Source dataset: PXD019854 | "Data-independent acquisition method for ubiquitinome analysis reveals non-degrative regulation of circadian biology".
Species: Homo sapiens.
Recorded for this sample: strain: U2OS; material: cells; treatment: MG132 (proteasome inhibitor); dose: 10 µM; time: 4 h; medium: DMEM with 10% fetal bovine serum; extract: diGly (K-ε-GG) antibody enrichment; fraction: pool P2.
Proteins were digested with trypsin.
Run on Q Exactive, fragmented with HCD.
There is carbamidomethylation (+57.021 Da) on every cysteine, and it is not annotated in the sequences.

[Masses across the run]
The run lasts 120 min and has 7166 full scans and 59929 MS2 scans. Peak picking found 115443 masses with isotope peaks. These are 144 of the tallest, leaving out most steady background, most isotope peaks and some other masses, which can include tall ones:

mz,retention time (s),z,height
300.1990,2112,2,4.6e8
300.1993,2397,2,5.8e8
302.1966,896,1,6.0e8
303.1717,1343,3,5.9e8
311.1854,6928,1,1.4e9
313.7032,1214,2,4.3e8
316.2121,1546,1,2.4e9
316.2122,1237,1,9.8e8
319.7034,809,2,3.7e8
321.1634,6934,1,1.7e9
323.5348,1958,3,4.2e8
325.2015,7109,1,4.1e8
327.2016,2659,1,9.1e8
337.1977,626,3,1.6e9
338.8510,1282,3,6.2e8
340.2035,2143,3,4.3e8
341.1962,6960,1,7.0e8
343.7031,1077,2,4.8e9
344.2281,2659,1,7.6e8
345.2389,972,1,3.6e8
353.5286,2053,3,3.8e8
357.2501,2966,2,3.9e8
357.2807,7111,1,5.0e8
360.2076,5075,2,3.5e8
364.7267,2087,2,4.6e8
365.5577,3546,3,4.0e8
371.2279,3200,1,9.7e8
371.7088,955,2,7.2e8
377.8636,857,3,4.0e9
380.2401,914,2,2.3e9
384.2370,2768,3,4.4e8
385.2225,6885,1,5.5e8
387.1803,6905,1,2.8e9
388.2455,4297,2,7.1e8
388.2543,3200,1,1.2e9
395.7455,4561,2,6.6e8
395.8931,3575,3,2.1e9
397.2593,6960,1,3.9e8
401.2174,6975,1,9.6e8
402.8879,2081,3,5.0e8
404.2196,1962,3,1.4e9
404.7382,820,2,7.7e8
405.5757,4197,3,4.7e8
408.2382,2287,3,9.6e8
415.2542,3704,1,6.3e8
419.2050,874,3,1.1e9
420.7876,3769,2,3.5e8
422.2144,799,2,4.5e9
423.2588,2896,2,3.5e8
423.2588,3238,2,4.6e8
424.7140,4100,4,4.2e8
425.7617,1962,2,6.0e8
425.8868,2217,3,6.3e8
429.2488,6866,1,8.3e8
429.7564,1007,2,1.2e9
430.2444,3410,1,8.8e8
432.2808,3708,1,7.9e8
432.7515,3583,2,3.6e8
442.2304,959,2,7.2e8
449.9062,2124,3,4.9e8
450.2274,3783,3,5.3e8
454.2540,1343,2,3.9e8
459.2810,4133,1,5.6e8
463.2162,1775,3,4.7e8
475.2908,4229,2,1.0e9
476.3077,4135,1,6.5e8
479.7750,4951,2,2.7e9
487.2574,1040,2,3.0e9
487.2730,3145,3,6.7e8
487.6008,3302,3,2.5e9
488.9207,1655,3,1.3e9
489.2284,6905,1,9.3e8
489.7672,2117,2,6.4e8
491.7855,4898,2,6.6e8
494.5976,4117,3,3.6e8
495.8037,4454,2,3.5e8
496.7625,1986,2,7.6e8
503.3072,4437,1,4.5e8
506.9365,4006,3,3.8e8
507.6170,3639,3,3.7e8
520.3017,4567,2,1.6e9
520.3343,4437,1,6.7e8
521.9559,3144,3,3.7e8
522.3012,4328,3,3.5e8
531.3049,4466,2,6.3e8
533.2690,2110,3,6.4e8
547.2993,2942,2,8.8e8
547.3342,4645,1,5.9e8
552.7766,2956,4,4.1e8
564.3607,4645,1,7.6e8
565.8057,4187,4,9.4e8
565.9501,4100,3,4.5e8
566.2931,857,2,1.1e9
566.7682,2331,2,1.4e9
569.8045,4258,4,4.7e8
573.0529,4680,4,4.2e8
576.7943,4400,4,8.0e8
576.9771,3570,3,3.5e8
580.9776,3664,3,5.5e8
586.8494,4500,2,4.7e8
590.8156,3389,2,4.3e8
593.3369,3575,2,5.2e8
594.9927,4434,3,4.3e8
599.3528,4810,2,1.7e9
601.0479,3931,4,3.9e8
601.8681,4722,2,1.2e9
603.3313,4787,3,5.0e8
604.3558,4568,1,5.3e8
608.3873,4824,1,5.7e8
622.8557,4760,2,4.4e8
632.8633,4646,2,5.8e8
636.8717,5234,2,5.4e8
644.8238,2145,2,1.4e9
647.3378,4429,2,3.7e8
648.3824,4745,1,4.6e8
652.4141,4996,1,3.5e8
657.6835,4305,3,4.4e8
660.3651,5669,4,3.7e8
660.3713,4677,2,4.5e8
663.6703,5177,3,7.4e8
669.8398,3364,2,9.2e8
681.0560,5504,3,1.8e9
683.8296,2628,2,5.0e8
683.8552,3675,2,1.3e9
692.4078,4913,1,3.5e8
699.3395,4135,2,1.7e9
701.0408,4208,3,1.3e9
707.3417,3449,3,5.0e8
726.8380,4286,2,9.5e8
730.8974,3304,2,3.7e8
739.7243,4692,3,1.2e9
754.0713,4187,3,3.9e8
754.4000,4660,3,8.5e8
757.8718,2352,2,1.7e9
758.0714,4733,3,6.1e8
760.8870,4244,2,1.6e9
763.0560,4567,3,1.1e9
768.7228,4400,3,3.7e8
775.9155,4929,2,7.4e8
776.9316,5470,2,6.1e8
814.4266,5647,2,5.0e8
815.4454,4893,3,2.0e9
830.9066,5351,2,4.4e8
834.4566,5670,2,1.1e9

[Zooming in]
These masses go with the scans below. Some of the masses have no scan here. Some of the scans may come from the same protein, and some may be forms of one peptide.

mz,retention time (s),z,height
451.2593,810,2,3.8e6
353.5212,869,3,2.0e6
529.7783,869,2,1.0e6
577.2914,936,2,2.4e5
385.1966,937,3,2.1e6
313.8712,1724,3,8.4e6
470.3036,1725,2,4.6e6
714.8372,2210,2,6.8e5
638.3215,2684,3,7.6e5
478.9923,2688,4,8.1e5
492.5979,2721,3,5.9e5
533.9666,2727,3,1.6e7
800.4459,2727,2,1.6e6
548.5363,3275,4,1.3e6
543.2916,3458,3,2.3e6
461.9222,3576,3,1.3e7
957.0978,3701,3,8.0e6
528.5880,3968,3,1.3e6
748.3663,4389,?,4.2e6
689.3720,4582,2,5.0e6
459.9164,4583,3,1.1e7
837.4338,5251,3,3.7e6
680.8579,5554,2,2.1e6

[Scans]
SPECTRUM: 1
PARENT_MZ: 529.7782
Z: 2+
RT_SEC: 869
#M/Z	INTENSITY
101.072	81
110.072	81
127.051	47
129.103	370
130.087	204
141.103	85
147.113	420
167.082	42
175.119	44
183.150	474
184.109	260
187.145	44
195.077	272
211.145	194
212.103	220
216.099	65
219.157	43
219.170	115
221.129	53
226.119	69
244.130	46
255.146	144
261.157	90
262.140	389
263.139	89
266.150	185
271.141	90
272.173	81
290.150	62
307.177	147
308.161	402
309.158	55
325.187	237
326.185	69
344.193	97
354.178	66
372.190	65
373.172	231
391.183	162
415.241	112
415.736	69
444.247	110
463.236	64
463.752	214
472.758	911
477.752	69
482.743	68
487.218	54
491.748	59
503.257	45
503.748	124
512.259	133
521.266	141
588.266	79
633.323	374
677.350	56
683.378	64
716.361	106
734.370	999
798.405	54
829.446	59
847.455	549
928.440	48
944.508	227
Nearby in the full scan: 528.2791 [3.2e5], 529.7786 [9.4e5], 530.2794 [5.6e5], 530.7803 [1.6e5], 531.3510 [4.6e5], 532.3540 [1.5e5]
Suggested sequence: NPLTK(gg)EDK - 0.99
From: Tubulin-specific chaperone E (TBCE, Q15813)
Annotated peaks:
| m/z | ion |
|---|---|
| 129.103 | y1-H2O |
| 130.087 | y1-NH3 |
| 147.113 | y1 |
| 183.150 | int PL-CO |
| 184.109 | a2 |
| 195.077 | b2-NH3 |
| 211.145 | int PL |
| 212.103 | b2 |
| 244.130 | y2-H2O |
| 262.140 | y2 |
| 307.177 | b3-H2O |
| 308.161 | b3-NH3 |
| 325.187 | b3 |
| 326.185 | int TK(gg)-H2O |
| 344.193 | int TK(gg) |
| 354.178 | int K(gg)E-H2O |
| 372.190 | int K(gg)E |
| 373.172 | y3-H2O |
| 391.183 | y3 |
| 463.752 | y7-H2O++ |
| 472.758 | y7++ |
| 487.218 | int K(gg)ED |
| 521.266 | precursor-NH3++ |
| 588.266 | int TK(gg)ED |
| 633.323 | y4 |
| 683.378 | int PLTK(gg)E |
| 716.361 | y5-H2O |
| 734.370 | y5 |
| 798.405 | int PLTK(gg)ED |
| 829.446 | y6-H2O |
| 847.455 | y6 |
| 944.508 | y7 |

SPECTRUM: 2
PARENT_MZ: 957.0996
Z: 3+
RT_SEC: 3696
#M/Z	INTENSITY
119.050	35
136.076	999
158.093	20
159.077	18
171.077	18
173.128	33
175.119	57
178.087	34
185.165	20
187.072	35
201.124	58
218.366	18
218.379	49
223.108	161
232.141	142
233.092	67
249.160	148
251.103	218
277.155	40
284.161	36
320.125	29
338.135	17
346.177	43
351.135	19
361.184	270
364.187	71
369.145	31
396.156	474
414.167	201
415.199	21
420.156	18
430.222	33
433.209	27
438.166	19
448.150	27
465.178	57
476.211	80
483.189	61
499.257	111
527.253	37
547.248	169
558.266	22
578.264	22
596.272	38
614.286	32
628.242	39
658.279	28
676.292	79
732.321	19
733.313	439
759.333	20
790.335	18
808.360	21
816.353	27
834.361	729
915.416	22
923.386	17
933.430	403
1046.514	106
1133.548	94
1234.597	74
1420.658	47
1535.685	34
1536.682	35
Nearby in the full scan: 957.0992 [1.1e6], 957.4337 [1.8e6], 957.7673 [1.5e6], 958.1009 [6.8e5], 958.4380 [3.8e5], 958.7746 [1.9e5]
Suggested sequence: YSYISYSNNK(gg)DGETSLVTGEADEGR - 0.99
From: DDB1- and CUL4-associated factor 5 (DCAF5, Q96JK2)
Annotated peaks:
| m/z | ion |
|---|---|
| 136.076 | imm(Y) |
| 158.093 | y1-NH3 |
| 159.077 | int TG |
| 173.128 | int IS-CO |
| 175.119 | y1 |
| 187.072 | int GE |
| 201.124 | int IS |
| 223.108 | a2 |
| 232.141 | y2 |
| 233.092 | b2-H2O |
| 249.160 | int YI-CO |
| 251.103 | b2 |
| 277.155 | int YI |
| 320.125 | int SYS-H2O |
| 338.135 | int SYS |
| 346.177 | int SYI-H2O |
| 361.184 | y3 |
| 364.187 | int SYI |
| 396.156 | b3-H2O |
| 414.167 | b3 |
| 476.211 | y4 |
| 499.257 | a4 |
| 527.253 | b4 |
| 547.248 | y5 |
| 558.266 | y11-H2O++ |
| 596.272 | b5-H2O |
| 614.286 | b5 |
| 658.279 | y6-H2O |
| 676.292 | y6 |
| 733.313 | y7 |
| 759.333 | b6-H2O |
| 816.353 | y8-H2O |
| 834.361 | y8 |
| 915.416 | y9-H2O |
| 933.430 | y9 |
| 1046.514 | y10 |
| 1133.548 | y11 |
| 1234.597 | y12 |
| 1420.658 | y14 |
| 1535.685 | y15 |
| 1536.682 | y15 M+1 |

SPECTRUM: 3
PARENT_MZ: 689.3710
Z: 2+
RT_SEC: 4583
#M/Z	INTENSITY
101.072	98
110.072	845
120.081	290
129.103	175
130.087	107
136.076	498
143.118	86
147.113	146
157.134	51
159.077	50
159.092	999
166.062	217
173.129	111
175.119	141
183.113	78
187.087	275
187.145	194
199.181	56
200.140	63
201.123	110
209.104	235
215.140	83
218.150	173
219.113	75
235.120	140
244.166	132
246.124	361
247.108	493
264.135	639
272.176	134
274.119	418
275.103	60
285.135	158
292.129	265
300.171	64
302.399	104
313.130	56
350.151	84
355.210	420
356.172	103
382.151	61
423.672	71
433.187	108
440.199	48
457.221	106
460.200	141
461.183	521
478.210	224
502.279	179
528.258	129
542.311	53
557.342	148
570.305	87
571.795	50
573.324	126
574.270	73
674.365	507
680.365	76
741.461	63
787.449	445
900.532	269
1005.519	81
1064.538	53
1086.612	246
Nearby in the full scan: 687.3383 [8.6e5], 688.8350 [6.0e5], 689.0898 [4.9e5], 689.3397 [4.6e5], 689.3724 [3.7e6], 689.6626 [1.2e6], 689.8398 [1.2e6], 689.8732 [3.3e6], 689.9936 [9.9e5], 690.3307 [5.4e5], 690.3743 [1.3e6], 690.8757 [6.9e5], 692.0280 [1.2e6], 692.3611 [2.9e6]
Suggested sequence: QYWLITAFHAK - 0.99
From: TGF-beta receptor type-2 (TGFBR2, P37173)
Annotated peaks:
| m/z | ion |
|---|---|
| 101.072 | a1 |
| 110.072 | imm(H) |
| 120.081 | imm(F) |
| 129.103 | y1-H2O |
| 130.087 | y1-NH3 |
| 136.076 | imm(Y) |
| 147.113 | y1 |
| 159.092 | imm(W) |
| 187.145 | int IT-CO |
| 200.140 | y2-H2O |
| 201.123 | y2-NH3 |
| 209.104 | int HA |
| 215.140 | int IT |
| 218.150 | y2 |
| 219.113 | int AF |
| 264.135 | a2 |
| 272.176 | int WL-CO |
| 274.119 | b2-H2O |
| 275.103 | b2-NH3 |
| 285.135 | int FH |
| 292.129 | b2 |
| 300.171 | int WL |
| 350.151 | int YW |
| 355.210 | y3 |
| 356.172 | int AFH |
| 457.221 | int TAFH |
| 460.200 | b3-H2O |
| 461.183 | b3-NH3 |
| 478.210 | b3 |
| 502.279 | y4 |
| 571.795 | b9-H2O++ |
| 574.270 | b4-NH3 |
| 674.365 | y6 |
| 680.365 | precursor-H2O++ |
| 787.449 | y7 |
| 900.532 | y8 |
| 1005.519 | b8-H2O |
| 1086.612 | y9 |

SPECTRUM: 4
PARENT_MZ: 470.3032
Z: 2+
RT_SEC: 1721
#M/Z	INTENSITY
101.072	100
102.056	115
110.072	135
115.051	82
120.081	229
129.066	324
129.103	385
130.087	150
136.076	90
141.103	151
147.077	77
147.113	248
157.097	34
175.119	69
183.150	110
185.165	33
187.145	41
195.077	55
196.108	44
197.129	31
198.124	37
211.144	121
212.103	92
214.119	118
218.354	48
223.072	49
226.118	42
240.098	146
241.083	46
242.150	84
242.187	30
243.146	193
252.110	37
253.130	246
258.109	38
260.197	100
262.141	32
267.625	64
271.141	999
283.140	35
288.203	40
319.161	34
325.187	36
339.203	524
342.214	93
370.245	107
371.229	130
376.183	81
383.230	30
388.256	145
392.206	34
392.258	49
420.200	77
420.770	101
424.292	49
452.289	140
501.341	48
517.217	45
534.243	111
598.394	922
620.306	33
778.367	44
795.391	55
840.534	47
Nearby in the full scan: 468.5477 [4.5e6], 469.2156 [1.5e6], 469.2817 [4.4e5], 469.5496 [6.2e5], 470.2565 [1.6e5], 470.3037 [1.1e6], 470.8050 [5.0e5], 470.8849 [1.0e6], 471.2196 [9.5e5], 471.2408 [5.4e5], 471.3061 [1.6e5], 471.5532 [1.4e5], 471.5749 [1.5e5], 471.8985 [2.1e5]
Suggested sequence: VK(gg)PIQLK - 0.98
From: DDB1- and CUL4-associated factor 5 (DCAF5, Q96JK2)
Annotated peaks:
| m/z | ion |
|---|---|
| 101.072 | imm(Q) |
| 129.103 | y1-H2O |
| 130.087 | y1-NH3 |
| 147.113 | y1 |
| 242.187 | y2-H2O |
| 260.197 | y2 |
| 325.187 | b2-NH3 |
| 339.203 | int PIQ |
| 342.214 | b2 |
| 370.245 | y3-H2O |
| 371.229 | y3-NH3 |
| 388.256 | y3 |
| 420.770 | y6++ |
| 452.289 | int PIQL |
| 501.341 | y4 |
| 598.394 | y5 |
| 840.534 | y6 |

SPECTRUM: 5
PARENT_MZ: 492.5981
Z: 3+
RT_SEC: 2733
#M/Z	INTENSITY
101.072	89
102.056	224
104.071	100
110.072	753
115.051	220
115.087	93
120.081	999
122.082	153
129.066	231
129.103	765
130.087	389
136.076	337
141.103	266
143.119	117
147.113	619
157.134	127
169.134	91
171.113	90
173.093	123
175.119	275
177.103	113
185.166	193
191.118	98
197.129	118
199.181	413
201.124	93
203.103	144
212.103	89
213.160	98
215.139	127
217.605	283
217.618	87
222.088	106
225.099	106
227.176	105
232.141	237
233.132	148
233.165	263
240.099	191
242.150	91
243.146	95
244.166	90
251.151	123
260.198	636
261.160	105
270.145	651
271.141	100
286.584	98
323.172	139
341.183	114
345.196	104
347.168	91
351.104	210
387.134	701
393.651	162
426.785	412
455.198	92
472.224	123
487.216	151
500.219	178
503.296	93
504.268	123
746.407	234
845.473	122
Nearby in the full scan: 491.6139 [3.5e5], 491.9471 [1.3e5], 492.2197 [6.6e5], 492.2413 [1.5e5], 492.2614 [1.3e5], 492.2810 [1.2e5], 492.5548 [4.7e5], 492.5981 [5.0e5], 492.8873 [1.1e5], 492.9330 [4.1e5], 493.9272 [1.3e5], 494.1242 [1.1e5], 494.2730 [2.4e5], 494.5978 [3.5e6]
Suggested sequence: EQM(ox)ILVK(gg)EDIK - 0.90
From: Conserved oligomeric Golgi complex subunit 7 (COG7, P83436)
Annotated peaks:
| m/z | ion |
|---|---|
| 101.072 | imm(Q) |
| 102.056 | a1 |
| 129.103 | y1-H2O |
| 130.087 | y1-NH3 |
| 147.113 | y1 |
| 240.099 | b2-H2O |
| 260.198 | y2 |
| 387.134 | b3-H2O |
| 487.216 | int K(gg)ED |
| 500.219 | b4-H2O |
| 504.268 | y4 |
| 746.407 | y5 |
| 845.473 | y6 |

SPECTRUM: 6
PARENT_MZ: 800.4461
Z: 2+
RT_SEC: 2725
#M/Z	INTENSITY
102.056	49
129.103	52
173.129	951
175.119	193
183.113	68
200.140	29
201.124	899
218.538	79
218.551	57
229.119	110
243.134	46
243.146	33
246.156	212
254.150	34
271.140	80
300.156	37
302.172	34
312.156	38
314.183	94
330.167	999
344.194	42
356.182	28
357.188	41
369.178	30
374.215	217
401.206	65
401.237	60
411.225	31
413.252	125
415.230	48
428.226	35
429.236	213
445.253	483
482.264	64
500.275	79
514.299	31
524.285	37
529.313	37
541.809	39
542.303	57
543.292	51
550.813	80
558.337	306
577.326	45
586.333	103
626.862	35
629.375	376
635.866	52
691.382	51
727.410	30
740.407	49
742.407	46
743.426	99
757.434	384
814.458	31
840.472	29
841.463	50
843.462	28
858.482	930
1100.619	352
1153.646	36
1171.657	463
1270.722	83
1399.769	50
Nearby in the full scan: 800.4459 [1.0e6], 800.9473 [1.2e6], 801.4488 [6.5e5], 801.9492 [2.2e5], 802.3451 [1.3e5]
Suggested sequence: SIEVAK(gg)TQALAQAR - 0.99
From: E3 ubiquitin-protein ligase TRIM65 (TRIM65, Q6PJ69)
Annotated peaks:
| m/z | ion |
|---|---|
| 102.056 | imm(E) |
| 173.129 | a2 |
| 175.119 | y1 |
| 183.113 | b2-H2O |
| 201.124 | b2 |
| 229.119 | int EV |
| 243.134 | int IE |
| 246.156 | y2 |
| 271.140 | int AQA |
| 300.156 | int EVA |
| 302.172 | a3 |
| 312.156 | b3-H2O |
| 314.183 | int AK(gg) |
| 330.167 | b3 |
| 344.194 | int K(gg)T |
| 357.188 | y3-NH3 |
| 374.215 | y3 |
| 411.225 | b4-H2O |
| 413.252 | int VAK(gg) |
| 415.230 | int AK(gg)T |
| 428.226 | y4-NH3 |
| 429.236 | b4 |
| 445.253 | y4 |
| 482.264 | b5-H2O |
| 500.275 | b5 |
| 514.299 | int VAK(gg)T |
| 541.809 | y9-H2O++ |
| 542.303 | y9-NH3++ |
| 543.292 | int AK(gg)TQ |
| 550.813 | y9++ |
| 558.337 | y5 |
| 577.326 | y10-H2O++ |
| 586.333 | y10++ |
| 626.862 | y11-H2O++ |
| 629.375 | y6 |
| 635.866 | y11++ |
| 691.382 | y12-H2O++ |
| 740.407 | y7-NH3 |
| 742.407 | b6 |
| 757.434 | y7 |
| 840.472 | y8-H2O |
| 841.463 | y8-NH3 |
| 843.462 | b7 |
| 858.482 | y8 |
| 1100.619 | y9 |
| 1153.646 | y10-H2O |
| 1171.657 | y10 |
| 1270.722 | y11 |
| 1399.769 | y12 |

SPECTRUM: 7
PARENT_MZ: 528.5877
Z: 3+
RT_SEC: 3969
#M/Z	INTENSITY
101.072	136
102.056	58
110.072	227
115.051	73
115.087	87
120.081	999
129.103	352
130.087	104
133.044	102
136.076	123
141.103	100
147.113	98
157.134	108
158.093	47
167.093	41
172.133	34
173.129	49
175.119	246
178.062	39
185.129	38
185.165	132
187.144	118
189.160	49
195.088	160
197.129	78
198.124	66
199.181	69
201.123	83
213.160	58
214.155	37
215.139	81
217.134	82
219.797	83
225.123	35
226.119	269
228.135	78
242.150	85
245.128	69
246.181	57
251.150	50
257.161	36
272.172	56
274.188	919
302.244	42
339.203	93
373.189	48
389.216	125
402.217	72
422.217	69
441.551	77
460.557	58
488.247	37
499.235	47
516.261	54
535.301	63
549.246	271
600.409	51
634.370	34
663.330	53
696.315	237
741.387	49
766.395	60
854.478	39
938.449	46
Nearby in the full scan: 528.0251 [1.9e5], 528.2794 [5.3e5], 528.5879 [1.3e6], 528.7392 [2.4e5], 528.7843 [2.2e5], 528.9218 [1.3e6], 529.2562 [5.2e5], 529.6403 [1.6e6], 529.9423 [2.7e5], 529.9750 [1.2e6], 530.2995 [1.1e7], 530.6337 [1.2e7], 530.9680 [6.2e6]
Suggested sequence: FPQLCK(gg)FCDVR - 0.99
From: TGF-beta receptor type-2 (TGFBR2, P37173)
Annotated peaks:
| m/z | ion |
|---|---|
| 101.072 | imm(Q) |
| 120.081 | imm(F) |
| 133.044 | imm(C(cam)) |
| 158.093 | y1-NH3 |
| 175.119 | y1 |
| 198.124 | int PQ-CO |
| 214.155 | int QL-CO |
| 217.134 | a2 |
| 226.119 | int PQ |
| 242.150 | int QL |
| 245.128 | b2 |
| 257.161 | y2-NH3 |
| 274.188 | y2 |
| 339.203 | int PQL |
| 373.189 | b3 |
| 389.216 | y3 |
| 499.235 | int PQLC |
| 516.261 | int LCK(gg) |
| 549.246 | y4 |
| 663.330 | int LCK(gg)F |
| 696.315 | y5 |
| 938.449 | y6 |

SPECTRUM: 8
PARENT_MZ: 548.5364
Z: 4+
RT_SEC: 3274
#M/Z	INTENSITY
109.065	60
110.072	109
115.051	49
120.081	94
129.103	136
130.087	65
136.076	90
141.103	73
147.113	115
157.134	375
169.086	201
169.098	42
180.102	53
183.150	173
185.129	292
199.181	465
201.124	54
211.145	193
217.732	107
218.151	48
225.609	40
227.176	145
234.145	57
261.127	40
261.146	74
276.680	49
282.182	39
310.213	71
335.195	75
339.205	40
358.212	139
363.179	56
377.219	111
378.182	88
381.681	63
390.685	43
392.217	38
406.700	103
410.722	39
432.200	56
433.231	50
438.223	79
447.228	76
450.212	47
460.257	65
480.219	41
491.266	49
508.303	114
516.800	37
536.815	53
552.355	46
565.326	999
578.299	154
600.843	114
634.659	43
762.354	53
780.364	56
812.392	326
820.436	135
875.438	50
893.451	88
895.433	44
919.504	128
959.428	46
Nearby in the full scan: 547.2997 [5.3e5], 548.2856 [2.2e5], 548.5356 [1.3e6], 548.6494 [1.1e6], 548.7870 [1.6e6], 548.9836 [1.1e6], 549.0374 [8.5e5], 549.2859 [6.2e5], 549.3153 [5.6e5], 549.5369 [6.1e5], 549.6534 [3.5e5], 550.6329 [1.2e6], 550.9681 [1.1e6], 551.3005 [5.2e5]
Suggested sequence: LLPAGHSVSGSLLM(ox)PGHEASSK - 0.90
From: Neugrin (NGRN, Q9NPE2)
Annotated peaks:
| m/z | ion |
|---|---|
| 110.072 | imm(H) |
| 129.103 | y1-H2O |
| 130.087 | y1-NH3 |
| 147.113 | y1 |
| 199.181 | a2 |
| 227.176 | b2 |
| 234.145 | y2 |
| 282.182 | int LPA |
| 339.205 | int LPAG |
| 363.179 | int PAGH |
| 392.217 | y4 |
| 406.700 | y8++ |
| 450.212 | int PAGHS |
| 460.257 | b10++ |
| 480.219 | y9++ |
| 812.392 | y8 |
| 895.433 | y9-CH4SO |
| 919.504 | b10 |
| 959.428 | y9 |

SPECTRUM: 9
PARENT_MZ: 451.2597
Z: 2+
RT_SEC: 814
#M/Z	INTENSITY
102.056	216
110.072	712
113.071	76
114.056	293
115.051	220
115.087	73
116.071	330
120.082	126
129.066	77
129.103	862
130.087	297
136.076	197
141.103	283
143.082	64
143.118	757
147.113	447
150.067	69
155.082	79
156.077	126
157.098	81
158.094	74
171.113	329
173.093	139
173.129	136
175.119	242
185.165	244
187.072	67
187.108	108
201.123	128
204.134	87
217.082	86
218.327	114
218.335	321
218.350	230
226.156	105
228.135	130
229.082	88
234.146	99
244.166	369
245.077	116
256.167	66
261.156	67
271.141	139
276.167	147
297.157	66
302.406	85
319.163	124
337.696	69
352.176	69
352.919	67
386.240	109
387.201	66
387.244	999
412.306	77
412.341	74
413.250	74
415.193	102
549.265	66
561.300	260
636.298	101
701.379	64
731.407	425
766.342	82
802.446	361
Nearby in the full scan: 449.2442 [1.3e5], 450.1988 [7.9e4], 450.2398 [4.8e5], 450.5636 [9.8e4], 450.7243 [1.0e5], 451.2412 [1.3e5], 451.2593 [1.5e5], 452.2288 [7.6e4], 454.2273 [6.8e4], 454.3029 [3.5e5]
Suggested sequence: unknown

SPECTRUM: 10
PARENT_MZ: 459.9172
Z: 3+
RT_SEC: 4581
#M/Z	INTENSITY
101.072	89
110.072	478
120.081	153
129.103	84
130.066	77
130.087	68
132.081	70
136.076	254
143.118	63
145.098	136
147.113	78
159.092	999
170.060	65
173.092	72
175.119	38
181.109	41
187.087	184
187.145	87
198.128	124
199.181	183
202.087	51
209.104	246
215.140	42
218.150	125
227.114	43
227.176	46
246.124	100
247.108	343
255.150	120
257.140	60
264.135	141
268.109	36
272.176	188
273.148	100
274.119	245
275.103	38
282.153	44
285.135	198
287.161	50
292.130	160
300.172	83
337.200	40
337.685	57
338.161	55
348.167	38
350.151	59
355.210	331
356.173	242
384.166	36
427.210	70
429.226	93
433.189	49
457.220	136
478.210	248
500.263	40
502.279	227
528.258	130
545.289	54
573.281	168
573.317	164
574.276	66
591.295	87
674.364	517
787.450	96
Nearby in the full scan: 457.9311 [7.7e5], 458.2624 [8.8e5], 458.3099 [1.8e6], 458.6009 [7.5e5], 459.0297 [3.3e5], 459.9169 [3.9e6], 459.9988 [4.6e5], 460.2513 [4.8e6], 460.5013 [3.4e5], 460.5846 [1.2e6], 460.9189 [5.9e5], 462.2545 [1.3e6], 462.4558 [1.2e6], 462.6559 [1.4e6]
Same neutral mass as scan 3, in a different charge state and at about the same time. Recurring here: that scan's b2, b3, y1, y2, y3, y4, y6 and y7.
Suggested sequence: QYWLITAFHAK - 0.99
From: TGF-beta receptor type-2 (TGFBR2, P37173)
Annotated peaks:
| m/z | ion |
|---|---|
| 101.072 | a1 |
| 110.072 | imm(H) |
| 120.081 | imm(F) |
| 129.103 | y1-H2O |
| 130.087 | y1-NH3 |
| 136.076 | imm(Y) |
| 145.098 | int TA-CO |
| 147.113 | y1 |
| 159.092 | imm(W) |
| 173.092 | int TA |
| 181.109 | int HA-CO |
| 187.145 | int IT-CO |
| 199.181 | int LI-CO |
| 209.104 | int HA |
| 215.140 | int IT |
| 218.150 | y2 |
| 227.176 | int LI |
| 257.140 | int FH-CO |
| 264.135 | a2 |
| 272.176 | int WL-CO |
| 274.119 | b2-H2O |
| 275.103 | b2-NH3 |
| 285.135 | int FH |
| 287.161 | y5++ |
| 292.130 | b2 |
| 300.172 | int WL |
| 337.200 | y3-H2O |
| 337.685 | y6++ |
| 350.151 | int YW |
| 355.210 | y3 |
| 356.173 | int AFH |
| 427.210 | int AFHA |
| 457.220 | int TAFH |
| 478.210 | b3 |
| 502.279 | y4 |
| 573.281 | b4-H2O |
| 573.317 | y5 |
| 591.295 | b4 |
| 674.364 | y6 |
| 787.450 | y7 |

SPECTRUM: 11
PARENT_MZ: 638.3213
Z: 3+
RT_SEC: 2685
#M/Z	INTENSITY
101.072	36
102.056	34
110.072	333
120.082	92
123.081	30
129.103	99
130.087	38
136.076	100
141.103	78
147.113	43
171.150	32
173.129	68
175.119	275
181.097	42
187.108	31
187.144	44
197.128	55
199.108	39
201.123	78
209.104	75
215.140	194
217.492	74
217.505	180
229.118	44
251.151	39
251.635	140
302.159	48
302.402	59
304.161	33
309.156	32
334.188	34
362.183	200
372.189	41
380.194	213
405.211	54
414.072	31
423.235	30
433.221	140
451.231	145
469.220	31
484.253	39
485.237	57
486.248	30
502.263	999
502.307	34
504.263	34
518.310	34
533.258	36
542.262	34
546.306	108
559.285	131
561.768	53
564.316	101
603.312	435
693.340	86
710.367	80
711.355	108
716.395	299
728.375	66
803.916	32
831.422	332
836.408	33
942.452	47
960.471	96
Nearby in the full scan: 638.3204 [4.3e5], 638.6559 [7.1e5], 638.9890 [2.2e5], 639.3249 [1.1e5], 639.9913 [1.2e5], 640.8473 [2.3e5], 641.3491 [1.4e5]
Suggested sequence: ELHALM(ox)K(gg)EDLTPTER - 0.99
From: 5'-3' DNA helicase ZGRF1 (ZGRF1, Q86YA3)
Annotated peaks:
| m/z | ion |
|---|---|
| 102.056 | a1 |
| 110.072 | imm(H) |
| 175.119 | y1 |
| 181.097 | int TP-H2O |
| 199.108 | int TP |
| 201.123 | int DL-CO |
| 209.104 | int HA |
| 215.140 | a2 |
| 229.118 | int DL |
| 251.151 | int LH |
| 251.635 | y4++ |
| 302.159 | y5++ |
| 304.161 | y2 |
| 362.183 | b3-H2O |
| 372.189 | int K(gg)E |
| 380.194 | b3 |
| 405.211 | y3 |
| 423.235 | a4 |
| 433.221 | b4-H2O |
| 451.231 | b4 |
| 484.253 | y4-H2O |
| 485.237 | y4-NH3 |
| 502.263 | y4 |
| 533.258 | b8-NH3++ |
| 546.306 | b5-H2O |
| 564.316 | b5 |
| 603.312 | y5 |
| 693.340 | b6-H2O |
| 711.355 | b6 |
| 716.395 | y6 |
| 831.422 | y7 |
| 942.452 | y8-H2O |
| 960.471 | y8 |

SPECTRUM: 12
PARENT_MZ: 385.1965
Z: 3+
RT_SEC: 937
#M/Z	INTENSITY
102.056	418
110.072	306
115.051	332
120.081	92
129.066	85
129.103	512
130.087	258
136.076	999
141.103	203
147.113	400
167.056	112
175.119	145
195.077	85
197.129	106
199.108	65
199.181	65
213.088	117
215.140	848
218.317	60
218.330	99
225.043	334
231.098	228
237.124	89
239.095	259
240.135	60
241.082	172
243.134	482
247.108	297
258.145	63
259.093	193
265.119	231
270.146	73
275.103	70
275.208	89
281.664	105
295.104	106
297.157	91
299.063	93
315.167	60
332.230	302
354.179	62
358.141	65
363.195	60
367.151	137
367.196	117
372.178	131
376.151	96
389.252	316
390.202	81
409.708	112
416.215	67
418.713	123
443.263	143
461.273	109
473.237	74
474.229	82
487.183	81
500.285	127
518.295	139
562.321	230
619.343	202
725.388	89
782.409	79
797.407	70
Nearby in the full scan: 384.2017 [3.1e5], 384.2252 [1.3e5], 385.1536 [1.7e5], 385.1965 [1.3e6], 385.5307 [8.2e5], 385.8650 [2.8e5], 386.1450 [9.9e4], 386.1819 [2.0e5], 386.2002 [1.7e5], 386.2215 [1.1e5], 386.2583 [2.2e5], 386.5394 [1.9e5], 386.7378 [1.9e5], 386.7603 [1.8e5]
Suggested sequence: LEEYTEK(gg)K - 0.99
From: Mitochondrial genome maintenance exonuclease 1 (MGME1, Q9BQP7)
Annotated peaks:
| m/z | ion |
|---|---|
| 102.056 | imm(E) |
| 129.103 | y1-H2O |
| 130.087 | y1-NH3 |
| 136.076 | imm(Y) |
| 147.113 | y1 |
| 215.140 | a2 |
| 243.134 | b2 |
| 372.178 | b3 |
| 389.252 | y2 |
| 473.237 | int TEK(gg) |
| 500.285 | y3-H2O |
| 518.295 | y3 |
| 619.343 | y4 |
| 782.409 | y5 |

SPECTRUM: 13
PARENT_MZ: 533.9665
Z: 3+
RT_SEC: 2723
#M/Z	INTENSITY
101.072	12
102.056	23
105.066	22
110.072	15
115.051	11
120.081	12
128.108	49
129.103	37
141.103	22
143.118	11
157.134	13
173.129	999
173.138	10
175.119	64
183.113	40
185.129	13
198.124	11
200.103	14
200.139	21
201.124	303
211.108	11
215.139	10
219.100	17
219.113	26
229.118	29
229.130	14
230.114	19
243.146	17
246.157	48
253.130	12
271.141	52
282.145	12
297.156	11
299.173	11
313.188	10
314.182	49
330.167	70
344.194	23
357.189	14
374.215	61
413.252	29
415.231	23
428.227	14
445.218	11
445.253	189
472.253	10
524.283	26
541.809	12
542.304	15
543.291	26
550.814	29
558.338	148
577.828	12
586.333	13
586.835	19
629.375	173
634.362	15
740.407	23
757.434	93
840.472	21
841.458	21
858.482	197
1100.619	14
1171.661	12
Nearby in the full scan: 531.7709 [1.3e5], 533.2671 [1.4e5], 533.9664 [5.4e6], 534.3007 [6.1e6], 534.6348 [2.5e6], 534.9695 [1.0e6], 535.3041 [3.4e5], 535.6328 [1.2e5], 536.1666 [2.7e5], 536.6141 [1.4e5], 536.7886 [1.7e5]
The same neutral mass as scan 6, in a different charge state and at about the same time. Recurring here: that scan's y5, y6, y7, y8, y9, y9++, y10 and y10++.
Suggested sequence: SIEVAK(gg)TQALAQAR - 0.99
From: E3 ubiquitin-protein ligase TRIM65 (TRIM65, Q6PJ69)
Annotated peaks:
| m/z | ion |
|---|---|
| 101.072 | imm(Q) |
| 102.056 | imm(E) |
| 157.134 | int AL-CO |
| 173.129 | a2 |
| 175.119 | y1 |
| 183.113 | b2-H2O |
| 185.129 | int AL |
| 200.103 | int QA |
| 201.124 | b2 |
| 211.108 | int EV-H2O |
| 229.118 | int EV |
| 229.130 | y2-NH3 |
| 230.114 | int TQ |
| 246.157 | y2 |
| 271.141 | int AQA |
| 313.188 | int QAL |
| 314.182 | int AK(gg) |
| 330.167 | b3 |
| 344.194 | int K(gg)T |
| 357.189 | y3-NH3 |
| 374.215 | y3 |
| 413.252 | int VAK(gg) |
| 415.231 | int AK(gg)T |
| 428.227 | y4-NH3 |
| 445.253 | y4 |
| 472.253 | int K(gg)TQ |
| 541.809 | y9-H2O++ |
| 542.304 | y9-NH3++ |
| 543.291 | int AK(gg)TQ |
| 550.814 | y9++ |
| 558.338 | y5 |
| 586.333 | y10++ |
| 586.835 | y10++ M+1 |
| 629.375 | y6 |
| 740.407 | y7-NH3 |
| 757.434 | y7 |
| 840.472 | y8-H2O |
| 841.458 | y8-NH3 |
| 858.482 | y8 |
| 1100.619 | y9 |
| 1171.661 | y10 |

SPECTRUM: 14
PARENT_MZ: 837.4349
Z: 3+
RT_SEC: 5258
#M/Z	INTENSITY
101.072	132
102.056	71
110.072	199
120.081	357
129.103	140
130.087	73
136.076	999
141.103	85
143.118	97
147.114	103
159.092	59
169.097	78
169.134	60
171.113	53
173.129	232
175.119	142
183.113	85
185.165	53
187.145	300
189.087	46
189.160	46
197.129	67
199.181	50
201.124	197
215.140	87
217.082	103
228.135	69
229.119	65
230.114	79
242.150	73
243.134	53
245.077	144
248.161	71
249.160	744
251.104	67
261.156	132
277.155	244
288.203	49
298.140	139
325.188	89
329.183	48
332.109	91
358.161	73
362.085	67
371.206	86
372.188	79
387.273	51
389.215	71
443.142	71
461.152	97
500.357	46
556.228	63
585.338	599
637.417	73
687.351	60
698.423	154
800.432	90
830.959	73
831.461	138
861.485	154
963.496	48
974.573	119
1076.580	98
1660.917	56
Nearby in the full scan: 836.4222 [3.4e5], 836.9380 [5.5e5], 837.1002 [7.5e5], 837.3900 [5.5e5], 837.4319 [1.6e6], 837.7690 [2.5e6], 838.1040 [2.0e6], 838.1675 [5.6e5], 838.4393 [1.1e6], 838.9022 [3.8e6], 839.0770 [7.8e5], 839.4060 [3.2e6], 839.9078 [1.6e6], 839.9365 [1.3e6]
Suggested sequence: LYSEDELPAEFK(gg)LYLPVQNK - 0.90
From: Cilia- and flagella-associated protein 20 (CFAP20, Q9Y6A4)
Annotated peaks:
| m/z | ion |
|---|---|
| 101.072 | imm(Q) |
| 102.056 | imm(E) |
| 120.081 | imm(F) |
| 129.103 | y1-H2O |
| 130.087 | y1-NH3 |
| 136.076 | imm(Y) |
| 141.103 | int PA-CO |
| 147.114 | y1 |
| 169.097 | int PA |
| 169.134 | int PV-CO |
| 189.087 | int SE-CO |
| 197.129 | int PV |
| 215.140 | int EL-CO |
| 217.082 | int SE |
| 228.135 | int VQ |
| 243.134 | int EL |
| 245.077 | int ED |
| 249.160 | a2 |
| 251.104 | int YS |
| 261.156 | y2 |
| 277.155 | b2 |
| 298.140 | int PAE |
| 325.188 | int PVQ |
| 332.109 | int SED |
| 358.161 | int DEL |
| 371.206 | y3-H2O |
| 372.188 | y3-NH3 |
| 389.215 | y3 |
| 461.152 | int SEDE |
| 585.338 | y5 |
| 687.351 | int PAEFK(gg) |
| 698.423 | y6 |
| 800.432 | int PAEFK(gg)L |
| 830.959 | y13++ |
| 831.461 | y13++ M+1 |
| 861.485 | y7 |
| 974.573 | y8 |
| 1660.917 | y13 |

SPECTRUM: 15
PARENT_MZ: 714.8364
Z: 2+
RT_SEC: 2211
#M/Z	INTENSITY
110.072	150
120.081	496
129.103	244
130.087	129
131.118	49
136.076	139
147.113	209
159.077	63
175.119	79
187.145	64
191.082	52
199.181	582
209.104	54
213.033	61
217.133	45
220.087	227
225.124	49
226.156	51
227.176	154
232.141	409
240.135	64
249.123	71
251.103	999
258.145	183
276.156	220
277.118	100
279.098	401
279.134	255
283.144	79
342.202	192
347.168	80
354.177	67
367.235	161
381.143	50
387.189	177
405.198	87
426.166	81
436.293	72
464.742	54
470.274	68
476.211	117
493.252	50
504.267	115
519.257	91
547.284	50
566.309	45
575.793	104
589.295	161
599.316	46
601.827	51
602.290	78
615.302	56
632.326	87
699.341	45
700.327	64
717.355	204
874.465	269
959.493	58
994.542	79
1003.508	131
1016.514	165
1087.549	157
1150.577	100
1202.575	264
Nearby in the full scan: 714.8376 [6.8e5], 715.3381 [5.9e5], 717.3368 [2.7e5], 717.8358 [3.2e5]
Suggested sequence: DYFEK(gg)QVEEK - 0.99
From: 5'-3' DNA helicase ZGRF1 (ZGRF1, Q86YA3)
Annotated peaks:
| m/z | ion |
|---|---|
| 120.081 | imm(F) |
| 129.103 | y1-H2O |
| 130.087 | y1-NH3 |
| 136.076 | imm(Y) |
| 147.113 | y1 |
| 249.123 | int FE-CO |
| 251.103 | a2 |
| 258.145 | y2-H2O |
| 276.156 | y2 |
| 277.118 | int FE |
| 279.098 | b2 |
| 387.189 | y3-H2O |
| 405.198 | y3 |
| 426.166 | b3 |
| 470.274 | int K(gg)QV |
| 493.252 | y7-H2O++ |
| 504.267 | y4 |
| 519.257 | int FEK(gg) |
| 575.793 | y8++ |
| 599.316 | int EK(gg)QV |
| 615.302 | y5-NH3 |
| 632.326 | y5 |
| 874.465 | y6 |
| 1003.508 | y7 |
| 1150.577 | y8 |

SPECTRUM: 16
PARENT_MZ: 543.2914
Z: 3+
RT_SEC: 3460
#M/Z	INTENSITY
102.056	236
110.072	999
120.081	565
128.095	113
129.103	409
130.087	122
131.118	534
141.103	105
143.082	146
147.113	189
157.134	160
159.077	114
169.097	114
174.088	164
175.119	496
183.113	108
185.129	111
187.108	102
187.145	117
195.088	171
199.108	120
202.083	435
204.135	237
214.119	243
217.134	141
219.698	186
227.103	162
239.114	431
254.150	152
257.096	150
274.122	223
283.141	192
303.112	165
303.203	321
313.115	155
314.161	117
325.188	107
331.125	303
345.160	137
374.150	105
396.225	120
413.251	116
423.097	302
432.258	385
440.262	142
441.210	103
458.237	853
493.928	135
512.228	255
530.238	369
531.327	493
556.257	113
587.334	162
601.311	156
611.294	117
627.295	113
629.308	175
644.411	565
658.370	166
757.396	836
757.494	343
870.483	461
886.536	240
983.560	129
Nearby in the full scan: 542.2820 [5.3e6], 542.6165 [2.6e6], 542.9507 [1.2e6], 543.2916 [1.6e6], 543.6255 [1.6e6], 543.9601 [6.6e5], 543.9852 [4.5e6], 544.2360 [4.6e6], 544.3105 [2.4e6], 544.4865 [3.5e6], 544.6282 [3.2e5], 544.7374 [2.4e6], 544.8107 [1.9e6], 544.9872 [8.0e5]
Suggested sequence: LCAAAASILGK(gg)PADR - 0.99
From: D-dopachrome decarboxylase (DDT, P30046) (or a close relative)
Annotated peaks:
| m/z | ion |
|---|---|
| 175.119 | y1 |
| 214.119 | int AAA |
| 274.122 | b2 |
| 303.112 | int CAA |
| 345.160 | b3 |
| 374.150 | int CAAA |
| 413.251 | int LGK(gg) |
| 441.210 | y4-NH3 |
| 458.237 | y4 |
| 627.295 | b7-H2O |
| 757.396 | y6 |
| 870.483 | y7 |
| 983.560 | y8 |

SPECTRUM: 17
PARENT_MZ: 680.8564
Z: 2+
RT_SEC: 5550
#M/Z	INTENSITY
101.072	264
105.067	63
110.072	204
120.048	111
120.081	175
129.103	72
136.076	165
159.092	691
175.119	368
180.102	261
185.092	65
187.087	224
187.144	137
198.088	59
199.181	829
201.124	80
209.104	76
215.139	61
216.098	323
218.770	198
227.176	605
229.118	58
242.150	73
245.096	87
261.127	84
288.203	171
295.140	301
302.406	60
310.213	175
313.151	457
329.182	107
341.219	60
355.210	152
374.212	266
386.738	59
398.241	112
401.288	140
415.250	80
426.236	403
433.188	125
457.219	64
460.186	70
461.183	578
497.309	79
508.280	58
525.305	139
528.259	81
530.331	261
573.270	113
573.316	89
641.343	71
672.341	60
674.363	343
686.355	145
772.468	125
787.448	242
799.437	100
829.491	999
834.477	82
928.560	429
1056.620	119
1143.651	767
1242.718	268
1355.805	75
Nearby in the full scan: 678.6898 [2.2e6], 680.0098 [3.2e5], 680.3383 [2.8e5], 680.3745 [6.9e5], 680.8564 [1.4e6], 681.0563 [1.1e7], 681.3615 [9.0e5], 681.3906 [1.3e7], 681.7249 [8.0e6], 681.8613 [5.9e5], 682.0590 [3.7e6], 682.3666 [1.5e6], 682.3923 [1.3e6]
Compared with scan 3, the neutral mass is about 17.03 Da lighter. Recurring here: scan 3's y3, y6 and y7. Shifted by that mass: scan 3's b3 to 461.183.
Suggested sequence: (pyro)-QYWLITAFHAK - 0.99
From: TGF-beta receptor type-2 (TGFBR2, P37173)
Annotated peaks:
| m/z | ion |
|---|---|
| 101.072 | imm(Q) |
| 110.072 | imm(H) |
| 120.081 | imm(F) |
| 129.103 | y1-H2O |
| 136.076 | imm(Y) |
| 159.092 | imm(W) |
| 201.124 | y2-NH3 |
| 355.210 | y3 |
| 433.188 | a3 |
| 457.219 | int TAFH |
| 461.183 | b3 |
| 573.316 | y5 |
| 672.341 | precursor-NH3++ |
| 674.363 | y6 |
| 787.448 | y7 |

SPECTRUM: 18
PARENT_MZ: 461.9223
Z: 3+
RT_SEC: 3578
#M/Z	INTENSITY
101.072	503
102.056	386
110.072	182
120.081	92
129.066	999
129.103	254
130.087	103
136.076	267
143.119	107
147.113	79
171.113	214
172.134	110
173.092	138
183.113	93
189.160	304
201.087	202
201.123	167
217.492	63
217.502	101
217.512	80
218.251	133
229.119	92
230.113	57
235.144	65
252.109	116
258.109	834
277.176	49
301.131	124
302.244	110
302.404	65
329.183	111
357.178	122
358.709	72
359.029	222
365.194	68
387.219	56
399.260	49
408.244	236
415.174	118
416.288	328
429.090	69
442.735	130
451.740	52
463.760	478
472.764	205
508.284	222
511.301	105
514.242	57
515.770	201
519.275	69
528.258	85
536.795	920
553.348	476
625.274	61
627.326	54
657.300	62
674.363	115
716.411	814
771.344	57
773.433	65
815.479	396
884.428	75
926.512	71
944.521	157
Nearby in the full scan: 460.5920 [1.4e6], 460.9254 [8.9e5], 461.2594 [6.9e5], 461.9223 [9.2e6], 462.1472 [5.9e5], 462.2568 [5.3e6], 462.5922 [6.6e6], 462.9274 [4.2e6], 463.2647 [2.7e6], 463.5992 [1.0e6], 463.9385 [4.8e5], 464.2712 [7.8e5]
Suggested sequence: unassigned

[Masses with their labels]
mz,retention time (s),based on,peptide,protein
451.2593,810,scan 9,unlabelled,-
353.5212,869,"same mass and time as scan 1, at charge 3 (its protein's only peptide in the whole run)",NPLTK(gg)EDK,TBCE (rests on one peptide)
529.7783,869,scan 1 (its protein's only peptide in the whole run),NPLTK(gg)EDK,TBCE (rests on one peptide)
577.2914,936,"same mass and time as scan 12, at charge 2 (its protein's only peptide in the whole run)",LEEYTEK(gg)K,MGME1 (rests on one peptide)
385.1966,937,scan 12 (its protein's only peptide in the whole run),LEEYTEK(gg)K,MGME1 (rests on one peptide)
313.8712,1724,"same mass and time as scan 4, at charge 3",VK(gg)PIQLK,DCAF5
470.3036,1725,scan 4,VK(gg)PIQLK,DCAF5
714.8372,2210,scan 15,DYFEK(gg)QVEEK,ZGRF1
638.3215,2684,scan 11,ELHALM(ox)K(gg)EDLTPTER,ZGRF1
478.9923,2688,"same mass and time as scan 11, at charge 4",ELHALM(ox)K(gg)EDLTPTER,ZGRF1
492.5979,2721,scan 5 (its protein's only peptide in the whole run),EQM(ox)ILVK(gg)EDIK,COG7 (rests on one peptide)
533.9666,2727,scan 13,SIEVAK(gg)TQALAQAR,TRIM65
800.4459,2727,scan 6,SIEVAK(gg)TQALAQAR,TRIM65
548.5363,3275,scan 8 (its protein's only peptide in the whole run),LLPAGHSVSGSLLM(ox)PGHEASSK,NGRN (rests on one peptide)
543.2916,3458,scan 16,LCAAAASILGK(gg)PADR,DDT (or a close relative)
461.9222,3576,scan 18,unlabelled,-
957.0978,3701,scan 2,YSYISYSNNK(gg)DGETSLVTGEADEGR,DCAF5
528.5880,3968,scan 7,FPQLCK(gg)FCDVR,TGFBR2
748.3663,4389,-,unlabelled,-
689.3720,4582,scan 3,QYWLITAFHAK,TGFBR2
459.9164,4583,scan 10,QYWLITAFHAK,TGFBR2
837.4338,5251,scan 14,LYSEDELPAEFK(gg)LYLPVQNK,CFAP20
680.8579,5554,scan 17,(pyro)-QYWLITAFHAK,TGFBR2

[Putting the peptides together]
- Scans 2 and 4: 2 peptides of DDB1- and CUL4-associated factor 5 (DCAF5, Q96JK2). These scans cover residues 91-97 and 669-693 of its 942 residues.
- Scans 3, 7, 10 and 17: 2 peptides of TGF-beta receptor type-2 (TGFBR2, P37173). These scans cover residues 47-57 and 320-330 of its 567 residues.
- Scans 11 and 15: 2 peptides of 5'-3' DNA helicase ZGRF1 (ZGRF1, Q86YA3). These scans cover residues 1747-1761 and 2079-2088 of its 2104 residues.